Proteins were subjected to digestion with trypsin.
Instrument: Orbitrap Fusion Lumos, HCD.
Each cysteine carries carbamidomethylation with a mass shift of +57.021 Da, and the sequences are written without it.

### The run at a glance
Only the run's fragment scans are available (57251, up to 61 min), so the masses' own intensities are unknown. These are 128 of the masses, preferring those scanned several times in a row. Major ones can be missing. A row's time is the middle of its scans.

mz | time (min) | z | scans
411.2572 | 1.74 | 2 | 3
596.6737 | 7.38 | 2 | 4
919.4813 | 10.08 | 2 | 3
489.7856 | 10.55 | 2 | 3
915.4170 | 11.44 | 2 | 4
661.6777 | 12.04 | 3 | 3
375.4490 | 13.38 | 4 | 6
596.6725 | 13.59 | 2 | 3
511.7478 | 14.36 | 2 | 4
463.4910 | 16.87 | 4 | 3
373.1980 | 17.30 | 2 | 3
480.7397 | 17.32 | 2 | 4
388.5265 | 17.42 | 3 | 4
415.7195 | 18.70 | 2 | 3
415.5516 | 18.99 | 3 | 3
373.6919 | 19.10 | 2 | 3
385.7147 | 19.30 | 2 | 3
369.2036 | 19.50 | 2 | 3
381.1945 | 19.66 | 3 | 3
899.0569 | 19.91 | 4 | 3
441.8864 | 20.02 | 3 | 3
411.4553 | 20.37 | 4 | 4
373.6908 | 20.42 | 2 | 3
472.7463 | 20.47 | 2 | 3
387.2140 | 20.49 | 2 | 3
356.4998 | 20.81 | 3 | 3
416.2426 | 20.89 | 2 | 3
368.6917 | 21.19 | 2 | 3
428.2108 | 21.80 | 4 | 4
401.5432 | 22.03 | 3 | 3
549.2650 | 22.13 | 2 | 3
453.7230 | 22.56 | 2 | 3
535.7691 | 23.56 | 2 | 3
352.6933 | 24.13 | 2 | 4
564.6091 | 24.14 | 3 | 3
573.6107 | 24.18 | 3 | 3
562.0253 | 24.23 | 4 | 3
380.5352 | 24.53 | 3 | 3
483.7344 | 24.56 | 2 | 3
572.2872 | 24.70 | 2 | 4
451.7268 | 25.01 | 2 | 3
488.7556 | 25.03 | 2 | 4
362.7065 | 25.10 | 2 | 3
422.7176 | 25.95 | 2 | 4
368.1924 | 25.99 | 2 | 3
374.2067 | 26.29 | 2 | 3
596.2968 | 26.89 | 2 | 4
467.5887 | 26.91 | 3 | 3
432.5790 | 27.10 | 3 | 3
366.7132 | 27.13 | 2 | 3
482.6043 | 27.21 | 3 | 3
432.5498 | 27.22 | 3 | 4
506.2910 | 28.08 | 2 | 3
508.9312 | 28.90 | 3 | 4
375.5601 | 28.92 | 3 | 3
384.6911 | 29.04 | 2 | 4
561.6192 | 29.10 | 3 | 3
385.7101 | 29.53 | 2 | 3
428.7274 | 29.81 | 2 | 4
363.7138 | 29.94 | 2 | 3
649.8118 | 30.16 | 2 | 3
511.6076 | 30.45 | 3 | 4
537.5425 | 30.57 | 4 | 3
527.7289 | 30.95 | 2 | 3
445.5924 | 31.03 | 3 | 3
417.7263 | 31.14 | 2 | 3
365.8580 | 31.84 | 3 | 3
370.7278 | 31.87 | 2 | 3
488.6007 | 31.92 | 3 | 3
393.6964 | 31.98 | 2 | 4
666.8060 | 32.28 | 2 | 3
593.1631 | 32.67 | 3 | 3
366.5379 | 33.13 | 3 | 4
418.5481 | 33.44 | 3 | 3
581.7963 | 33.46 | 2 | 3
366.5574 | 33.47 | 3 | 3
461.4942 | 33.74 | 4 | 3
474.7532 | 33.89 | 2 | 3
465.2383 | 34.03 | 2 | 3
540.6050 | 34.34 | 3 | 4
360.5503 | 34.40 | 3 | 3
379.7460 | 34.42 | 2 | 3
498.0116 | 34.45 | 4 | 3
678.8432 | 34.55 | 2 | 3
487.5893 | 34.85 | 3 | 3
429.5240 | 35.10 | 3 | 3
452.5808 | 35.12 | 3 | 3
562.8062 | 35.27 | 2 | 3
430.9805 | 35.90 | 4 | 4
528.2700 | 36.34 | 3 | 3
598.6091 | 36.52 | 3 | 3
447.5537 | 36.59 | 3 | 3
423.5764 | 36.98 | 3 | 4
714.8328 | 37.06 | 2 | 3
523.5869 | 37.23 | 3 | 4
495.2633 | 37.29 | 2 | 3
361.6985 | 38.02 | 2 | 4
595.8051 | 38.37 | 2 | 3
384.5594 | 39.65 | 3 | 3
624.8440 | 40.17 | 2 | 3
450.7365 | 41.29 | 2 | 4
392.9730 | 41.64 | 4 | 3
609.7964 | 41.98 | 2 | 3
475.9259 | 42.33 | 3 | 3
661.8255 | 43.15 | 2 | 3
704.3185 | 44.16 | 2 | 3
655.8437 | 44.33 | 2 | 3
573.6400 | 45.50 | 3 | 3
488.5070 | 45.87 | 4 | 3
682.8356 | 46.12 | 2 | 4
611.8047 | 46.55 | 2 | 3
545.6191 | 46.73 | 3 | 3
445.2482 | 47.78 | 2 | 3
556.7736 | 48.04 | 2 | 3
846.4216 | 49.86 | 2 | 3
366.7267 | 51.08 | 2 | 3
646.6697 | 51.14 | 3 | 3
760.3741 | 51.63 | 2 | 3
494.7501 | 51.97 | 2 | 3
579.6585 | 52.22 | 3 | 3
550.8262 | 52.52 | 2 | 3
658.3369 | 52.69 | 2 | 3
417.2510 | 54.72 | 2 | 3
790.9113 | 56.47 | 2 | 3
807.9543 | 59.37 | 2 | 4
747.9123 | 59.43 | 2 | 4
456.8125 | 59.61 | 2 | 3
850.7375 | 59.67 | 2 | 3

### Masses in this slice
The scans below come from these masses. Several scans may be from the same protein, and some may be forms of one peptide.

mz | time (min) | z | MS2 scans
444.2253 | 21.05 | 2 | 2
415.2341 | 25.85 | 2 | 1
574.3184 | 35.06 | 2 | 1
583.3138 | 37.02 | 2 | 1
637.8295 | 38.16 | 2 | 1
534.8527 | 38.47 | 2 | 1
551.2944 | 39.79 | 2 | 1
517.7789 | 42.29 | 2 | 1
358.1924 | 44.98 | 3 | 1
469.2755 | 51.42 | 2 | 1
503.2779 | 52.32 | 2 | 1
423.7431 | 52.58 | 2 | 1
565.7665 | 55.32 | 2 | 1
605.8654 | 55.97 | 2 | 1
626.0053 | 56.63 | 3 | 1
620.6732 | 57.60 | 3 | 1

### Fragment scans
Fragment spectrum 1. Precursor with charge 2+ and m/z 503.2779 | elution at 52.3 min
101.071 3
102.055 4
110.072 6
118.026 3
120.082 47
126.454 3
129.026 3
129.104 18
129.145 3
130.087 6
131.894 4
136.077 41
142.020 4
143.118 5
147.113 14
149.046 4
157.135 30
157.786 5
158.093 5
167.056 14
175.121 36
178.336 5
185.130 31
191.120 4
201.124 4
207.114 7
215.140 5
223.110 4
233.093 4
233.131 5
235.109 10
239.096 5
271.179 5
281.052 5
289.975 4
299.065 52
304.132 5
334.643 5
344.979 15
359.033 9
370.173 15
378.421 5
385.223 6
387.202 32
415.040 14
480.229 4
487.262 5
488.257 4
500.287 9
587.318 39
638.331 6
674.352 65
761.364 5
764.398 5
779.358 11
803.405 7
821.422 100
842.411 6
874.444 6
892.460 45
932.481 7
Plausible peptides:
- IAFSSIPDR | 0.99
Assigned peaks: y7+ (821.422), y6+ (674.352), F immonium (120.082), y8+ (892.460), y5+ (587.318), y1+ (175.121), y3+ (387.202), b2+ (185.130), a2+ (157.135), y3-NH3+ (370.173), int(FS) (235.109), y4+ (500.287), y7-H2O+ (803.405), int(FS-CO) (207.114), y8-H2O+ (874.444), y1-NH3+ (158.093), b5-H2O+ (488.257), int(SI) (201.124)

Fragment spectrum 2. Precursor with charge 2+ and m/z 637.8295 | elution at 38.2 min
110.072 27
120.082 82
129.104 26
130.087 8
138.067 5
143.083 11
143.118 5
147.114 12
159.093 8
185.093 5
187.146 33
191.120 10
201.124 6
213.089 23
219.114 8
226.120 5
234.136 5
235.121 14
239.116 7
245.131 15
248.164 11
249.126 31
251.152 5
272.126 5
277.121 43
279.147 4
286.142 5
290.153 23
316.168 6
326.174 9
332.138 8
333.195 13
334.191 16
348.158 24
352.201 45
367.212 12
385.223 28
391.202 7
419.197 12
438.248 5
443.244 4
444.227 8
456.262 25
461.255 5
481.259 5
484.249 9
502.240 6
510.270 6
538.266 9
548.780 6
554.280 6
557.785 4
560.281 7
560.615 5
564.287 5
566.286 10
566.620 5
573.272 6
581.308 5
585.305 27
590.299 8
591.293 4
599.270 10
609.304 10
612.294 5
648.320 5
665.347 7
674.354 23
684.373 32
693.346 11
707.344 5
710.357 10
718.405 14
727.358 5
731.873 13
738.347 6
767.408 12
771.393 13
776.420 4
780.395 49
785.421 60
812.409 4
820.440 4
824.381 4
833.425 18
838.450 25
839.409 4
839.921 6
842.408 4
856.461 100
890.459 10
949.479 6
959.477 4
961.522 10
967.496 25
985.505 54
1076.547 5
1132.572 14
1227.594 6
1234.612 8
Plausible peptides:
- AAFEATVEAHTK | 0.99
Assigned peaks: y8+ (856.461), F immonium (120.082), y7+ (785.421), y9+ (985.505), int(FE) (277.121), y6+ (684.373), int(FE-CO) (249.126), y3+ (385.223), H immonium (110.072), y5+ (585.305), y1-H2O+ (129.104), y8-H2O+ (838.450), y4+ (456.262), y9-H2O+ (967.496), int(AFE) (348.158), b3+ (290.153), y10+ (1132.572), y1+ (147.114), b4+ (419.197), y7-H2O+ (767.408), y3-H2O+ (367.212), b2+ (143.083), y2+ (248.164), int(AF-CO) (191.120), y9-H2O++ (484.249), y1-NH3+ (130.087), int(AF) (219.114), a4+ (391.202), int(HT) (239.116), b6-H2O+ (573.272), int(TV) (201.124), y4-H2O+ (438.248), y10-H2O++ (557.785)
Likely interfering peptide: TLHPDLGTDKDKEQWK (3+, m/z 637.66): y2+ (333.195), b3+ (352.201), y3+ (461.255), b5+ (564.287), y4+ (590.299), y6+ (833.425), y7+ (961.522), y8+ (1076.547), y10+ (1234.612)

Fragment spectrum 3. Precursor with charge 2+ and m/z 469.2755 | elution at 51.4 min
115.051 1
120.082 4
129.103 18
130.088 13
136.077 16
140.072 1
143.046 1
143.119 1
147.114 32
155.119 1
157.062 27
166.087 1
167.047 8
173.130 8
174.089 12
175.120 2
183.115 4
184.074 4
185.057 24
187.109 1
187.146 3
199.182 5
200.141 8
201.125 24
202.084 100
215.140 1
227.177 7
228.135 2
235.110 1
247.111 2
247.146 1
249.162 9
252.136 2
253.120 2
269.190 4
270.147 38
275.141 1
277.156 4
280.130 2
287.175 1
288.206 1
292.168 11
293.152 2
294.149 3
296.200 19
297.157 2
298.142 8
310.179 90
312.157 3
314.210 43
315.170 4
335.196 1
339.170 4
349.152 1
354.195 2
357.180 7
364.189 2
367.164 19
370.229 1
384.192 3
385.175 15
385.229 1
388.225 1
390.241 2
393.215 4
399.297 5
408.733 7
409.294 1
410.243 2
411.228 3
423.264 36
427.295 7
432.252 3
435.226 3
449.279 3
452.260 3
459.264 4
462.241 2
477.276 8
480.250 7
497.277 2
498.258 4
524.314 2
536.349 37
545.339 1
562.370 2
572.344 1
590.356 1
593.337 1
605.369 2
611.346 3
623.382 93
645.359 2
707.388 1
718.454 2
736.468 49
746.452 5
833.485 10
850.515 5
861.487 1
Plausible peptides:
- SNISLLYK | 0.99
Assigned peaks: b2+ (202.084), y5+ (623.382), y2+ (310.179), y6+ (736.468), int(ISL) (314.210), y4+ (536.349), y3+ (423.264), y1+ (147.114), b2-NH3+ (185.057), int(IS) (201.125), int(ISL-H2O) (296.200), y1-H2O+ (129.103), Y immonium (136.077), b4-NH3+ (385.175), y1-NH3+ (130.088), a2+ (174.089), y2-H2O+ (292.168), y7-NH3+ (833.485), int(LY-CO) (249.162), int(NI-CO) (200.141), int(SLLY) (477.276), b3-NH3+ (298.142), int(IS-CO) (173.130), int(LL) (227.177), int(ISLL) (427.295), int(LL-CO) (199.182), y7+ (850.515), b3+ (315.170), int(LY) (277.156), b5-NH3+ (498.258), b2-H2O+ (184.074), int(IS-H2O) (183.115), b4-H2O+ (384.192), b6-NH3+ (611.346), y2-NH3+ (293.152), int(LLY) (390.241), int(NI) (228.135), y6-H2O+ (718.454), b3-H2O+ (297.157), y5-H2O+ (605.369), b5-H2O+ (497.277), a3+ (287.175)

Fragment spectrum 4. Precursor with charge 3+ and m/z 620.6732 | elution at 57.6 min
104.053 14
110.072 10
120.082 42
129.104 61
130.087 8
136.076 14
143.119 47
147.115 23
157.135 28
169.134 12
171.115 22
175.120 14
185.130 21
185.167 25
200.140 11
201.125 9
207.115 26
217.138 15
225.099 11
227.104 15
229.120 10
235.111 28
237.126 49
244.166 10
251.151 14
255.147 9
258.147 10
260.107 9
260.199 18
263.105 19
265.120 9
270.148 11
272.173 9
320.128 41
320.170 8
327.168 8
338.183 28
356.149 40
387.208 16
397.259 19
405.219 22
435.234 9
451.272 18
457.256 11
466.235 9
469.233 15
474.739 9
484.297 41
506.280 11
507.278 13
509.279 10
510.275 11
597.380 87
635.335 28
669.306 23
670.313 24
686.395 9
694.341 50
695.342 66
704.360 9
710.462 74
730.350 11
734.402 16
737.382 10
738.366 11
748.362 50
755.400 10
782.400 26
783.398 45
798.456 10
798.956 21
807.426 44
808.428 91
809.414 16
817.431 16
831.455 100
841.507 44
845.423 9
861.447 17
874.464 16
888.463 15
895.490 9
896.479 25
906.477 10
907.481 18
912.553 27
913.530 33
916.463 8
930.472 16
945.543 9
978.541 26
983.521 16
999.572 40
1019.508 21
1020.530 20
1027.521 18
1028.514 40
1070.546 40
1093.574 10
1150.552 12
Plausible peptides:
- TYKPEEISAMILSHLK | 0.99
Assigned peaks: y5+ (597.380), y6+ (710.462), y1-H2O+ (129.104), b6+ (748.362), a2+ (237.126), y7+ (841.507), y4+ (484.297), int(PEE) (356.149), y9+ (999.572), int(LSH) (338.183), y8+ (912.553), y1+ (147.115), b9+ (1019.508), y3+ (397.259), int(ILSH) (451.272), y2+ (260.199), b7+ (861.447), y13++ (734.402), b8-H2O+ (930.472), int(PEEI) (469.233), Y immonium (136.076), M immonium (104.053), b10+ (1150.552), b6-H2O+ (730.350), y14++ (798.456), H immonium (110.072), b8-NH3++ (466.235), b8++ (474.739), b2+ (265.120), y1-NH3+ (130.087)
Likely interfering peptide: GLSSLLCNFTK (2+, m/z 620.33): b2+ (171.115), b3+ (258.147), y4+ (509.279), y5+ (669.306), b8+ (845.423)

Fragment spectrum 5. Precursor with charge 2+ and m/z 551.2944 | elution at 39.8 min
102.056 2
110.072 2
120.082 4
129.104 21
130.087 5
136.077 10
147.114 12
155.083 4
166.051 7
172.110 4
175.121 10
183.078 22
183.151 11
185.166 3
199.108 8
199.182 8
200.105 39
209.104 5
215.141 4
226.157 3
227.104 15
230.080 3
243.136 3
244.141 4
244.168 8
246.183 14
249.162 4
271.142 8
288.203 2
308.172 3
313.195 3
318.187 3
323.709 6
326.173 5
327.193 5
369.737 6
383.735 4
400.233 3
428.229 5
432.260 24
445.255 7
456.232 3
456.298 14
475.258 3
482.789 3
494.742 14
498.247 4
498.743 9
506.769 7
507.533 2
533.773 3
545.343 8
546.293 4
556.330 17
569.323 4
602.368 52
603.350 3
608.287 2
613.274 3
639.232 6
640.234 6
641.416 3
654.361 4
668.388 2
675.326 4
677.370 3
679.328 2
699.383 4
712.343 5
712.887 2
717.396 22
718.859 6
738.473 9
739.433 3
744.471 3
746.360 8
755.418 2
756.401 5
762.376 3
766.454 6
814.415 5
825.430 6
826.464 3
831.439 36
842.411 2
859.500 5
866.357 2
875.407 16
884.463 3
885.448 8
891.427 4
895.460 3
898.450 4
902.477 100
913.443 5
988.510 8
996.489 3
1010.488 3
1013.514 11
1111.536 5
Plausible peptides:
- AQANDGLGSLR | 0.90
Assigned peaks: y9+ (902.477), y6+ (602.368), b2+ (200.105), y8+ (831.439), y4+ (432.260), b2-NH3+ (183.078), y7+ (717.396), y10-NH3+ (1013.514), y1+ (175.121), y9-NH3+ (885.448), y5+ (545.343), b3+ (271.142), y10-H2O++ (506.769), y8-NH3+ (814.415), a2+ (172.110), y7-H2O+ (699.383), int(ND) (230.080), y9-H2O+ (884.463), y2+ (288.203)
Likely interfering peptide: RSPSKPLPEVTDEYKNDVK (4+, m/z 551.29): y1+ (147.114), b2+ (244.141), y2+ (246.183), b4+ (428.229), y4+ (475.258), y5+ (603.350), y7+ (895.460), y8+ (1010.488), y9+ (1111.536)

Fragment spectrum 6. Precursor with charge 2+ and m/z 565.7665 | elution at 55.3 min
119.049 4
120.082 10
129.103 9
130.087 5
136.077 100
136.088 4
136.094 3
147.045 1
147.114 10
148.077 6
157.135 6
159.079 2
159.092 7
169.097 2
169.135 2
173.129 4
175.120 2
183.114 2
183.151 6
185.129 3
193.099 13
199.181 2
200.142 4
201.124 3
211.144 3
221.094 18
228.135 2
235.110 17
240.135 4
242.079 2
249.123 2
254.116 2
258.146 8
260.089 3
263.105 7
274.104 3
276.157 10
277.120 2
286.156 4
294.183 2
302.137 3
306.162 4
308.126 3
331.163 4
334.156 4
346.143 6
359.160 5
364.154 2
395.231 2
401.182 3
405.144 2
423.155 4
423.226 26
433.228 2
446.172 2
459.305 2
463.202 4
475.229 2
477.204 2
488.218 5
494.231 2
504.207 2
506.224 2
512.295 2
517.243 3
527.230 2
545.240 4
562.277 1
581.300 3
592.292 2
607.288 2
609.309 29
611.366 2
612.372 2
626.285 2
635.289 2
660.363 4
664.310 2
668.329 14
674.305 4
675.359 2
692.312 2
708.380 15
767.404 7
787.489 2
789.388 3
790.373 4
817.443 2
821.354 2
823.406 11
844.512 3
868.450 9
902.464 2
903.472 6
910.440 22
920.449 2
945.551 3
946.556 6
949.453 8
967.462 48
Plausible peptides:
- YGSDVWFEK | 0.99
Assigned peaks: Y immonium (136.077), y8+ (967.462), y4+ (609.309), y3+ (423.226), y7+ (910.440), b2+ (221.094), y5+ (708.380), a2+ (193.099), y6+ (823.406), F immonium (120.082), y2+ (276.157), y1+ (147.114), y1-H2O+ (129.103), y8-H2O+ (949.453), y2-H2O+ (258.146), W immonium (159.092), y1-NH3+ (130.087), int(SDVW) (488.218), int(GSDV) (359.160), int(WF-CO) (306.162), int(WFE) (463.202), int(VW) (286.156), int(WF) (334.156), b4+ (423.155), int(SDV) (302.137), b3+ (308.126), int(GSD) (260.089), int(FE) (277.120), y8-H2O++ (475.229), b4-H2O+ (405.144), int(FE-CO) (249.123), int(VWF) (433.228), int(GSD-H2O) (242.079)

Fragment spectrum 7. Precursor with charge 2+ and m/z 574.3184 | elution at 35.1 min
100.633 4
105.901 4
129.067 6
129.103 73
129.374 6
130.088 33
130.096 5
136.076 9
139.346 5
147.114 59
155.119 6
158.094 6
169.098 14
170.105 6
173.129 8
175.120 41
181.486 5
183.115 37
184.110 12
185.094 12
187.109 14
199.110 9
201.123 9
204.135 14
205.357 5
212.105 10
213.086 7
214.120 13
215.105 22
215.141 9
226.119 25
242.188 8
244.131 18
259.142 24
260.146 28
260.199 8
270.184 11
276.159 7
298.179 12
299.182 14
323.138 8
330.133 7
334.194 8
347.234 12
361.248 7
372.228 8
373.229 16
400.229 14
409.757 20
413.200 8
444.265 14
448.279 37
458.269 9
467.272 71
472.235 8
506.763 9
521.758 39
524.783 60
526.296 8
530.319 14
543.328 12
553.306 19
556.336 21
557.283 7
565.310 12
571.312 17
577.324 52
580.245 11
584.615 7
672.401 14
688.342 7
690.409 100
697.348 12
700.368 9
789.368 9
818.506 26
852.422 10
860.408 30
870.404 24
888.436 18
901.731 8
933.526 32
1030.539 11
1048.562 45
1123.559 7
Plausible peptides:
- VDDKLETSIK | 0.99
Assigned peaks: y6+ (690.409), y1-H2O+ (129.103), y8++ (467.272), y9++ (524.783), y1+ (147.114), y5+ (577.324), y9+ (1048.562), int(SI-H2O) (183.115), y4+ (448.279), y1-NH3+ (130.088), y8+ (933.526), y7+ (818.506), b2+ (215.105), y7++ (409.757), b5-H2O+ (553.306), b8+ (888.436), int(DK) (244.131), b5+ (571.312), y6-H2O+ (672.401), a2+ (187.109), y3+ (347.234), prec-H2O++ (565.310), y9-H2O+ (1030.539), int(SI) (201.123), y8-H2O++ (458.269), y2+ (260.199), int(SI-CO) (173.129), y2-H2O+ (242.188), b3+ (330.133)

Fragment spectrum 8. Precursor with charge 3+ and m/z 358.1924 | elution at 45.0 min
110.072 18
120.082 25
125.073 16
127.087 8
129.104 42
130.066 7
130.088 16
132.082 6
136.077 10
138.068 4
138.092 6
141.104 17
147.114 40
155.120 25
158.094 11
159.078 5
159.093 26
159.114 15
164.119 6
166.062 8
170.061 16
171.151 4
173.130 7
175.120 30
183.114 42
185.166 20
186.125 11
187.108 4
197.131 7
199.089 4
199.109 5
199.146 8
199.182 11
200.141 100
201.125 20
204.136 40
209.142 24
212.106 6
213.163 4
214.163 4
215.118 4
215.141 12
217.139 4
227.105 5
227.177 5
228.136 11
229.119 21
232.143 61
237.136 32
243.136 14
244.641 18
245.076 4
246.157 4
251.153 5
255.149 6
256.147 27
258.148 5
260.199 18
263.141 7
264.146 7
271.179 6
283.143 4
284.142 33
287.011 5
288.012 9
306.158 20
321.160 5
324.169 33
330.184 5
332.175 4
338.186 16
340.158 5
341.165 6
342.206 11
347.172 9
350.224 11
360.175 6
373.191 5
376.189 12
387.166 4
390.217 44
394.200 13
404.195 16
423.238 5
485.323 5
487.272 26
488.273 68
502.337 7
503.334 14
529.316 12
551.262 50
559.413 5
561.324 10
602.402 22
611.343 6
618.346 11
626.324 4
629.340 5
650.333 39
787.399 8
Plausible peptides:
- VSVHVFGDGR | 0.99
Assigned peaks: y2+ (232.143), y5+ (551.262), y6+ (650.333), int(SVH) (324.169), y1+ (175.120), F immonium (120.082), int(SVH-H2O) (306.158), H immonium (110.072), y4+ (404.195), a2+ (159.114), y7++ (394.200), y1-NH3+ (158.094), y3+ (347.172), y7+ (787.399), b4+ (423.238), y2-NH3+ (215.118), b2+ (187.108), y4-NH3+ (387.166)

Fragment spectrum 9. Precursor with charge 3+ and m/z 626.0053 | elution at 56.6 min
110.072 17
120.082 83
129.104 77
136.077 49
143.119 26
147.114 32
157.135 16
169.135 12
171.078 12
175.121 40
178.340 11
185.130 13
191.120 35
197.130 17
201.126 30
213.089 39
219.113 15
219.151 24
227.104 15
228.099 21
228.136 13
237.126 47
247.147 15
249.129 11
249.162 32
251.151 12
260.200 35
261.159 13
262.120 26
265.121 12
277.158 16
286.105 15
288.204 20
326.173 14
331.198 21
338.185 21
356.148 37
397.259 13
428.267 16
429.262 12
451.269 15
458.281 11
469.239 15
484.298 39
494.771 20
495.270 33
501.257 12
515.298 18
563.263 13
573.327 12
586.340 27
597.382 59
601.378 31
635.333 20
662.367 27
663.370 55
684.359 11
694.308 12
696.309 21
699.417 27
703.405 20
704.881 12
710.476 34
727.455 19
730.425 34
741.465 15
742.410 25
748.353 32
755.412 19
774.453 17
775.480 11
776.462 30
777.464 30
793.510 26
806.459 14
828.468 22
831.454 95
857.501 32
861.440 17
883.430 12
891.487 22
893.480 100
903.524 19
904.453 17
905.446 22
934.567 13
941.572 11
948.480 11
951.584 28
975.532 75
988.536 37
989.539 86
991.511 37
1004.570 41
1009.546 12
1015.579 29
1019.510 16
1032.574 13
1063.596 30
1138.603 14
Against scan 4, the neutral mass is about 16.00 Da heavier. Recurring here: that scan's b7+, b9+, y1+, y2+, y3+, y4+, y5+ and y6+. Moved by the same mass, divided by the ion's charge: scan 4's y7+ to 857.501, y9+ to 1015.579, y13++ to 742.410, y14++ to 806.459.
Plausible peptides:
- TYKPEEISAM(ox)ILSHLK | 0.99
Assigned peaks: y1-H2O+ (129.104), y5+ (597.382), Y immonium (136.077), a2+ (237.126), y4+ (484.298), y2+ (260.200), y6+ (710.476), y13+++ (495.270), y7+ (857.501), b6+ (748.353), y1+ (147.114), y9+ (1015.579), y13++ (742.410), b7+ (861.440), y14-CH4SO++ (774.453), H immonium (110.072), b9+ (1019.510), y14++ (806.459), y3+ (397.259), b9-H2O++ (501.257), b2+ (265.121), b8+ (948.480)

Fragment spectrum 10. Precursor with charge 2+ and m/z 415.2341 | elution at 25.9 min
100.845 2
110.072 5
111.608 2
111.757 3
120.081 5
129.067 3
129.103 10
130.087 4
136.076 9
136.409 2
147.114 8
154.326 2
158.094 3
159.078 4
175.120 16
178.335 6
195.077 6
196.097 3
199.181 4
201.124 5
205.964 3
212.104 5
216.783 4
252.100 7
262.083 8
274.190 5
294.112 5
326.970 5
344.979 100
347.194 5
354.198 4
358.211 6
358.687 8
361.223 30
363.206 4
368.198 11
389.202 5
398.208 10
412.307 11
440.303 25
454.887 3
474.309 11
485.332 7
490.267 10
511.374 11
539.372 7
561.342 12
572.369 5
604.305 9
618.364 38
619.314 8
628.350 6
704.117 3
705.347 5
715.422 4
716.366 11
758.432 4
Plausible peptides:
- NPGSLSVR | 0.99
Assigned peaks: y6+ (618.364), y3+ (361.223), y1+ (175.120), y5+ (561.342), y4+ (474.309), b3-NH3+ (252.100), y7++ (358.211), b2-NH3+ (195.077), b2+ (212.104), y2+ (274.190), y7+ (715.422), y1-NH3+ (158.094)

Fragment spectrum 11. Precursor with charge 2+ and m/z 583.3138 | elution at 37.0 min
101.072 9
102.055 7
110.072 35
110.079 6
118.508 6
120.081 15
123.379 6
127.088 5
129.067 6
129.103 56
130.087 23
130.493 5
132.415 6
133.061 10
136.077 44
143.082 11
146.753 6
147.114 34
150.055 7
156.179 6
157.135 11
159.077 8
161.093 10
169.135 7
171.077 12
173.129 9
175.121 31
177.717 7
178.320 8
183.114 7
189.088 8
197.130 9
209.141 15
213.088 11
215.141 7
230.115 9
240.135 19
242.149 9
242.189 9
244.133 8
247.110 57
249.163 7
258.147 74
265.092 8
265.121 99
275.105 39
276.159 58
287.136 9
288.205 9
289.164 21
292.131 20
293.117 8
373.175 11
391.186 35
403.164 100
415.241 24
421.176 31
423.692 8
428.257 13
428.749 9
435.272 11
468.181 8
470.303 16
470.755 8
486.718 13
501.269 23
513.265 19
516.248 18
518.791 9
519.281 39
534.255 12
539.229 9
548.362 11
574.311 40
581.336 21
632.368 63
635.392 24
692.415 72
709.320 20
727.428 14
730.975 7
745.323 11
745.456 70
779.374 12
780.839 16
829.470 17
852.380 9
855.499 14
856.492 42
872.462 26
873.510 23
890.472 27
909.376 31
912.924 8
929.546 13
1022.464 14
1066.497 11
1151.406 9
Plausible peptides:
- EYQLLKDEK | 0.99
Assigned peaks: b3-H2O+ (403.164), a2+ (265.121), y2-H2O+ (258.147), y6+ (745.456), y5+ (632.368), y2+ (276.159), y1-H2O+ (129.103), Y immonium (136.077), y7-NH3+ (856.492), prec-H2O++ (574.311), y4+ (519.281), b2-H2O+ (275.105), y3+ (391.186), y1+ (147.114), b3+ (421.176), b7+ (890.472), b7-H2O+ (872.462), y4-H2O+ (501.269), y7+ (873.510), y1-NH3+ (130.087), int(YQ) (292.131), b4-H2O+ (516.248), int(LLKD) (470.303), y7-H2O+ (855.499), y7-H2O++ (428.257), b4+ (534.255), y3-H2O+ (373.175), y7-NH3++ (428.749), Q immonium (101.072), y8++ (518.791), int(LK) (242.189), int(KD) (244.133), b2+ (293.117), a1+ (102.055)

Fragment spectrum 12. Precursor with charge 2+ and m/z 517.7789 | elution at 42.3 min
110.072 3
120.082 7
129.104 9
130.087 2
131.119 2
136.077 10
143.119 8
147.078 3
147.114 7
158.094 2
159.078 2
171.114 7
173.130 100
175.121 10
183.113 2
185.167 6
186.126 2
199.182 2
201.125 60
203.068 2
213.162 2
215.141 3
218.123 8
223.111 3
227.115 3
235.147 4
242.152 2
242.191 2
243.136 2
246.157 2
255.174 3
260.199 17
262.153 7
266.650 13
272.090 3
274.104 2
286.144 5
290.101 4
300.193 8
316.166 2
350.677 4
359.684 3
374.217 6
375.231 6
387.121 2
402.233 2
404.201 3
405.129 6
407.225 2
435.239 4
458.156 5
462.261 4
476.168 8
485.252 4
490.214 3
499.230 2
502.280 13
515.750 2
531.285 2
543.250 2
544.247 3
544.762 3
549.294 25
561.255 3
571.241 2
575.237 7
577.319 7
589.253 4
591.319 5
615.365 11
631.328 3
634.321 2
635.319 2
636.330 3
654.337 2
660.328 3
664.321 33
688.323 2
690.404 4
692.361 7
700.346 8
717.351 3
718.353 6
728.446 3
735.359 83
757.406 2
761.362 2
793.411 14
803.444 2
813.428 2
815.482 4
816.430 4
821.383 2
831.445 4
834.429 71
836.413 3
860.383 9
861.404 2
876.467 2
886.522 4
Plausible peptides:
- SLVAN(deam)SSDLK | 0.99
Assigned peaks: a2+ (173.130), y7+ (735.359), y8+ (834.429), b2+ (201.125), y6+ (664.321), y5+ (549.294), y2+ (260.199), y1-H2O+ (129.104), b3+ (300.193), int(VA-CO) (143.119), y1+ (147.114), int(VA) (171.114), y3+ (375.231), int(N(deam)SSD) (405.129), int(LV-CO) (185.167), int(VAN(deam)) (286.144), y4+ (462.261), int(N(deam)SS) (290.101), y7-H2O+ (717.351), int(N(deam)SS-H2O) (272.090), b7+ (660.328), y5-H2O+ (531.285), y1-NH3+ (130.087), int(AN(deam)S) (274.104), int(LV) (213.162), b2-H2O+ (183.113), y2-H2O+ (242.191), int(N(deam)S) (203.068)

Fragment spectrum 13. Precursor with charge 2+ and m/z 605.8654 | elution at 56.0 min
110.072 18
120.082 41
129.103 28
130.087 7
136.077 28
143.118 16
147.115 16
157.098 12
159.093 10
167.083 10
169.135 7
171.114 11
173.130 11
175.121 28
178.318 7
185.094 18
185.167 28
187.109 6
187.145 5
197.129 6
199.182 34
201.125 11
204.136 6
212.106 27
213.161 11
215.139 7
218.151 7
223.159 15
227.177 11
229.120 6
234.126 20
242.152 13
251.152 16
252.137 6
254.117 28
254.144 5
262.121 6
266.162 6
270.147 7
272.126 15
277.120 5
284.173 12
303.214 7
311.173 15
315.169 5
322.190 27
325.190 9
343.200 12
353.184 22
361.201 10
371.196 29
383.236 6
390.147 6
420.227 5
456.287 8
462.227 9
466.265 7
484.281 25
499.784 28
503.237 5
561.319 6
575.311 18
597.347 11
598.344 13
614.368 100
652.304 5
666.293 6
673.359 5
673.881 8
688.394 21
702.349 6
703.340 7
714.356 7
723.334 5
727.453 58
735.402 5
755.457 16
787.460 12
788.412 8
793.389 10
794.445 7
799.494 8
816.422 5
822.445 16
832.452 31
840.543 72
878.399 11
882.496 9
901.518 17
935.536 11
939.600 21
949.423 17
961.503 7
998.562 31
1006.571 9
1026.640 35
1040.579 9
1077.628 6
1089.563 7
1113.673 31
Plausible peptides:
- PSSVIIPTAIGR | 0.99
Assigned peaks: y6+ (614.368), y8+ (840.543), y7+ (727.453), y10+ (1026.640), y11+ (1113.673), b4+ (371.196), y1+ (175.121), b3-H2O+ (254.117), b5+ (484.281), b4-H2O+ (353.184), y9+ (939.600), b2+ (185.094), b3+ (272.126), int(AIG) (242.152), a2+ (157.098), a4+ (343.200), prec-NH3++ (597.347), b2-H2O+ (167.083), a5+ (456.287), int(PTA) (270.147), b5-H2O+ (466.265), int(PTA-H2O) (252.137)

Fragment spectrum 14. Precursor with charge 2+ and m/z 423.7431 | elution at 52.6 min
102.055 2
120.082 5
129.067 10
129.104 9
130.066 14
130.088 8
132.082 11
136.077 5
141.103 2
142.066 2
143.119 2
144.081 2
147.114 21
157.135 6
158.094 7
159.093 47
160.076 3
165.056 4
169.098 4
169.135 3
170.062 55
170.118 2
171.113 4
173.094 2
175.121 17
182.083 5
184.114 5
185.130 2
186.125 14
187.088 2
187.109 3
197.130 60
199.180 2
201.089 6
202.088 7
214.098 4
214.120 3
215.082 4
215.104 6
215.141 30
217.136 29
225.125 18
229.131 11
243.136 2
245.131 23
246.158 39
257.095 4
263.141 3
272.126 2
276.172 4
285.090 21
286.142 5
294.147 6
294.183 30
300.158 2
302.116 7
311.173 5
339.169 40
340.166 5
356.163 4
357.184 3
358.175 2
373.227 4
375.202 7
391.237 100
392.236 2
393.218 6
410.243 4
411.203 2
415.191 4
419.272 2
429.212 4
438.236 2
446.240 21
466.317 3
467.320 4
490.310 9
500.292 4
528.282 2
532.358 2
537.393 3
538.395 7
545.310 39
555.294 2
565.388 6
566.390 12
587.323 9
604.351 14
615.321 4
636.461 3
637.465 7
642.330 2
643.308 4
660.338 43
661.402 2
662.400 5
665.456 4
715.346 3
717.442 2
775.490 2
Plausible peptides:
- EINVPFK | 0.99
Assigned peaks: y3+ (391.237), b3-H2O+ (339.169), a2+ (215.141), y2+ (294.183), y1+ (147.114), b2-H2O+ (225.125), y5+ (604.351), y5-NH3+ (587.323), y1-H2O+ (129.104), y4+ (490.310), y1-NH3+ (130.088), F immonium (120.082), int(NVP) (311.173), y2-H2O+ (276.172), y3-H2O+ (373.227), b3+ (357.184), a1+ (102.055), b2+ (243.136), y6+ (717.442), b4-H2O+ (438.236)

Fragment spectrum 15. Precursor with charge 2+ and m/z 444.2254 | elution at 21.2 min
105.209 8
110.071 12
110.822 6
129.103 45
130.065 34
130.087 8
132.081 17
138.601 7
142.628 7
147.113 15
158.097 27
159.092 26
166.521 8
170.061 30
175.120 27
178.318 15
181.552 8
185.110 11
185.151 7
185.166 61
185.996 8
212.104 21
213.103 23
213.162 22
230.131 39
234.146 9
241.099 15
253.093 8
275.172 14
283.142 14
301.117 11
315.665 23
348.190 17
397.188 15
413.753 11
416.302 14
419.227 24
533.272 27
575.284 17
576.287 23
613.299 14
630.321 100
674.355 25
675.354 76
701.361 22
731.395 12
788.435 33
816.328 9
Plausible peptides:
- WAPNANSK | 0.99
Assigned peaks: y6+ (630.321), y1-H2O+ (129.103), a2+ (230.131), y5+ (533.272), W immonium (159.092), y4+ (419.227), y6++ (315.665), y7+ (701.361), y3+ (348.190), y1+ (147.113), int(PNAN) (397.188), y6-NH3+ (613.299), int(APN) (283.142), y2+ (234.146), y1-NH3+ (130.087)

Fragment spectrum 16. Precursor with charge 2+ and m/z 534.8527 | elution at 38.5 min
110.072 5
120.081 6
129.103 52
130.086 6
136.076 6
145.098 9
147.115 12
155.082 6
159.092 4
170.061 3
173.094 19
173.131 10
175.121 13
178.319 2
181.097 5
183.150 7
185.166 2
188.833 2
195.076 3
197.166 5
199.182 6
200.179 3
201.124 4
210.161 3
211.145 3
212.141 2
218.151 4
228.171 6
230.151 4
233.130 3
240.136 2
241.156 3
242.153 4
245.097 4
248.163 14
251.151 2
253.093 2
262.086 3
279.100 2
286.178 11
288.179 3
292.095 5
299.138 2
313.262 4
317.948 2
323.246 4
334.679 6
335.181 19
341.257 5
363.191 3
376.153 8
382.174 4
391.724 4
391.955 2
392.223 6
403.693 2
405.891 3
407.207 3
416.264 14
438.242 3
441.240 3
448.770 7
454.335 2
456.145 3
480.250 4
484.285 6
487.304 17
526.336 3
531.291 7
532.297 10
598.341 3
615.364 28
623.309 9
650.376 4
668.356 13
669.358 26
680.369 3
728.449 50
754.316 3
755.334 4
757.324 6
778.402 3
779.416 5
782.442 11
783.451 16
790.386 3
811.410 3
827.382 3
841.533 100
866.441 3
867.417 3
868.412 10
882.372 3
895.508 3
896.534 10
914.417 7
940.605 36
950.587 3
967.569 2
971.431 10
Plausible peptides:
- KVILQAQIR | 0.99
Assigned peaks: y7+ (841.533), y6+ (728.449), y8+ (940.605), y5+ (615.364), y4+ (487.304), y3+ (416.264), y1+ (175.121), b2+ (228.171), b3+ (341.257), a3+ (313.262), b3-H2O+ (323.246), y5-NH3+ (598.341), b2-NH3+ (211.145), b2-H2O+ (210.161), a2+ (200.179), prec-NH3++ (526.336)

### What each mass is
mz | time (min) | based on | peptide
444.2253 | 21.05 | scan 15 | WAPNANSK
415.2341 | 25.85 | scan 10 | NPGSLSVR
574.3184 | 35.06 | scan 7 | VDDKLETSIK
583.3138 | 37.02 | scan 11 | EYQLLKDEK
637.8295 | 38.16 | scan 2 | AAFEATVEAHTK
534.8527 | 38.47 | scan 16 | KVILQAQIR
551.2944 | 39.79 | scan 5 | AQANDGLGSLR
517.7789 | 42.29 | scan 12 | SLVAN(deam)SSDLK
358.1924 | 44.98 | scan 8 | VSVHVFGDGR
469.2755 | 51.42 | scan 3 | SNISLLYK
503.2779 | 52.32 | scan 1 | IAFSSIPDR
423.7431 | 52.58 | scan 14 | EINVPFK
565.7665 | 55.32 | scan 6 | YGSDVWFEK
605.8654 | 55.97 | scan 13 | PSSVIIPTAIGR
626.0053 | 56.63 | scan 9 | TYKPEEISAM(ox)ILSHLK
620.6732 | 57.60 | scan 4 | TYKPEEISAMILSHLK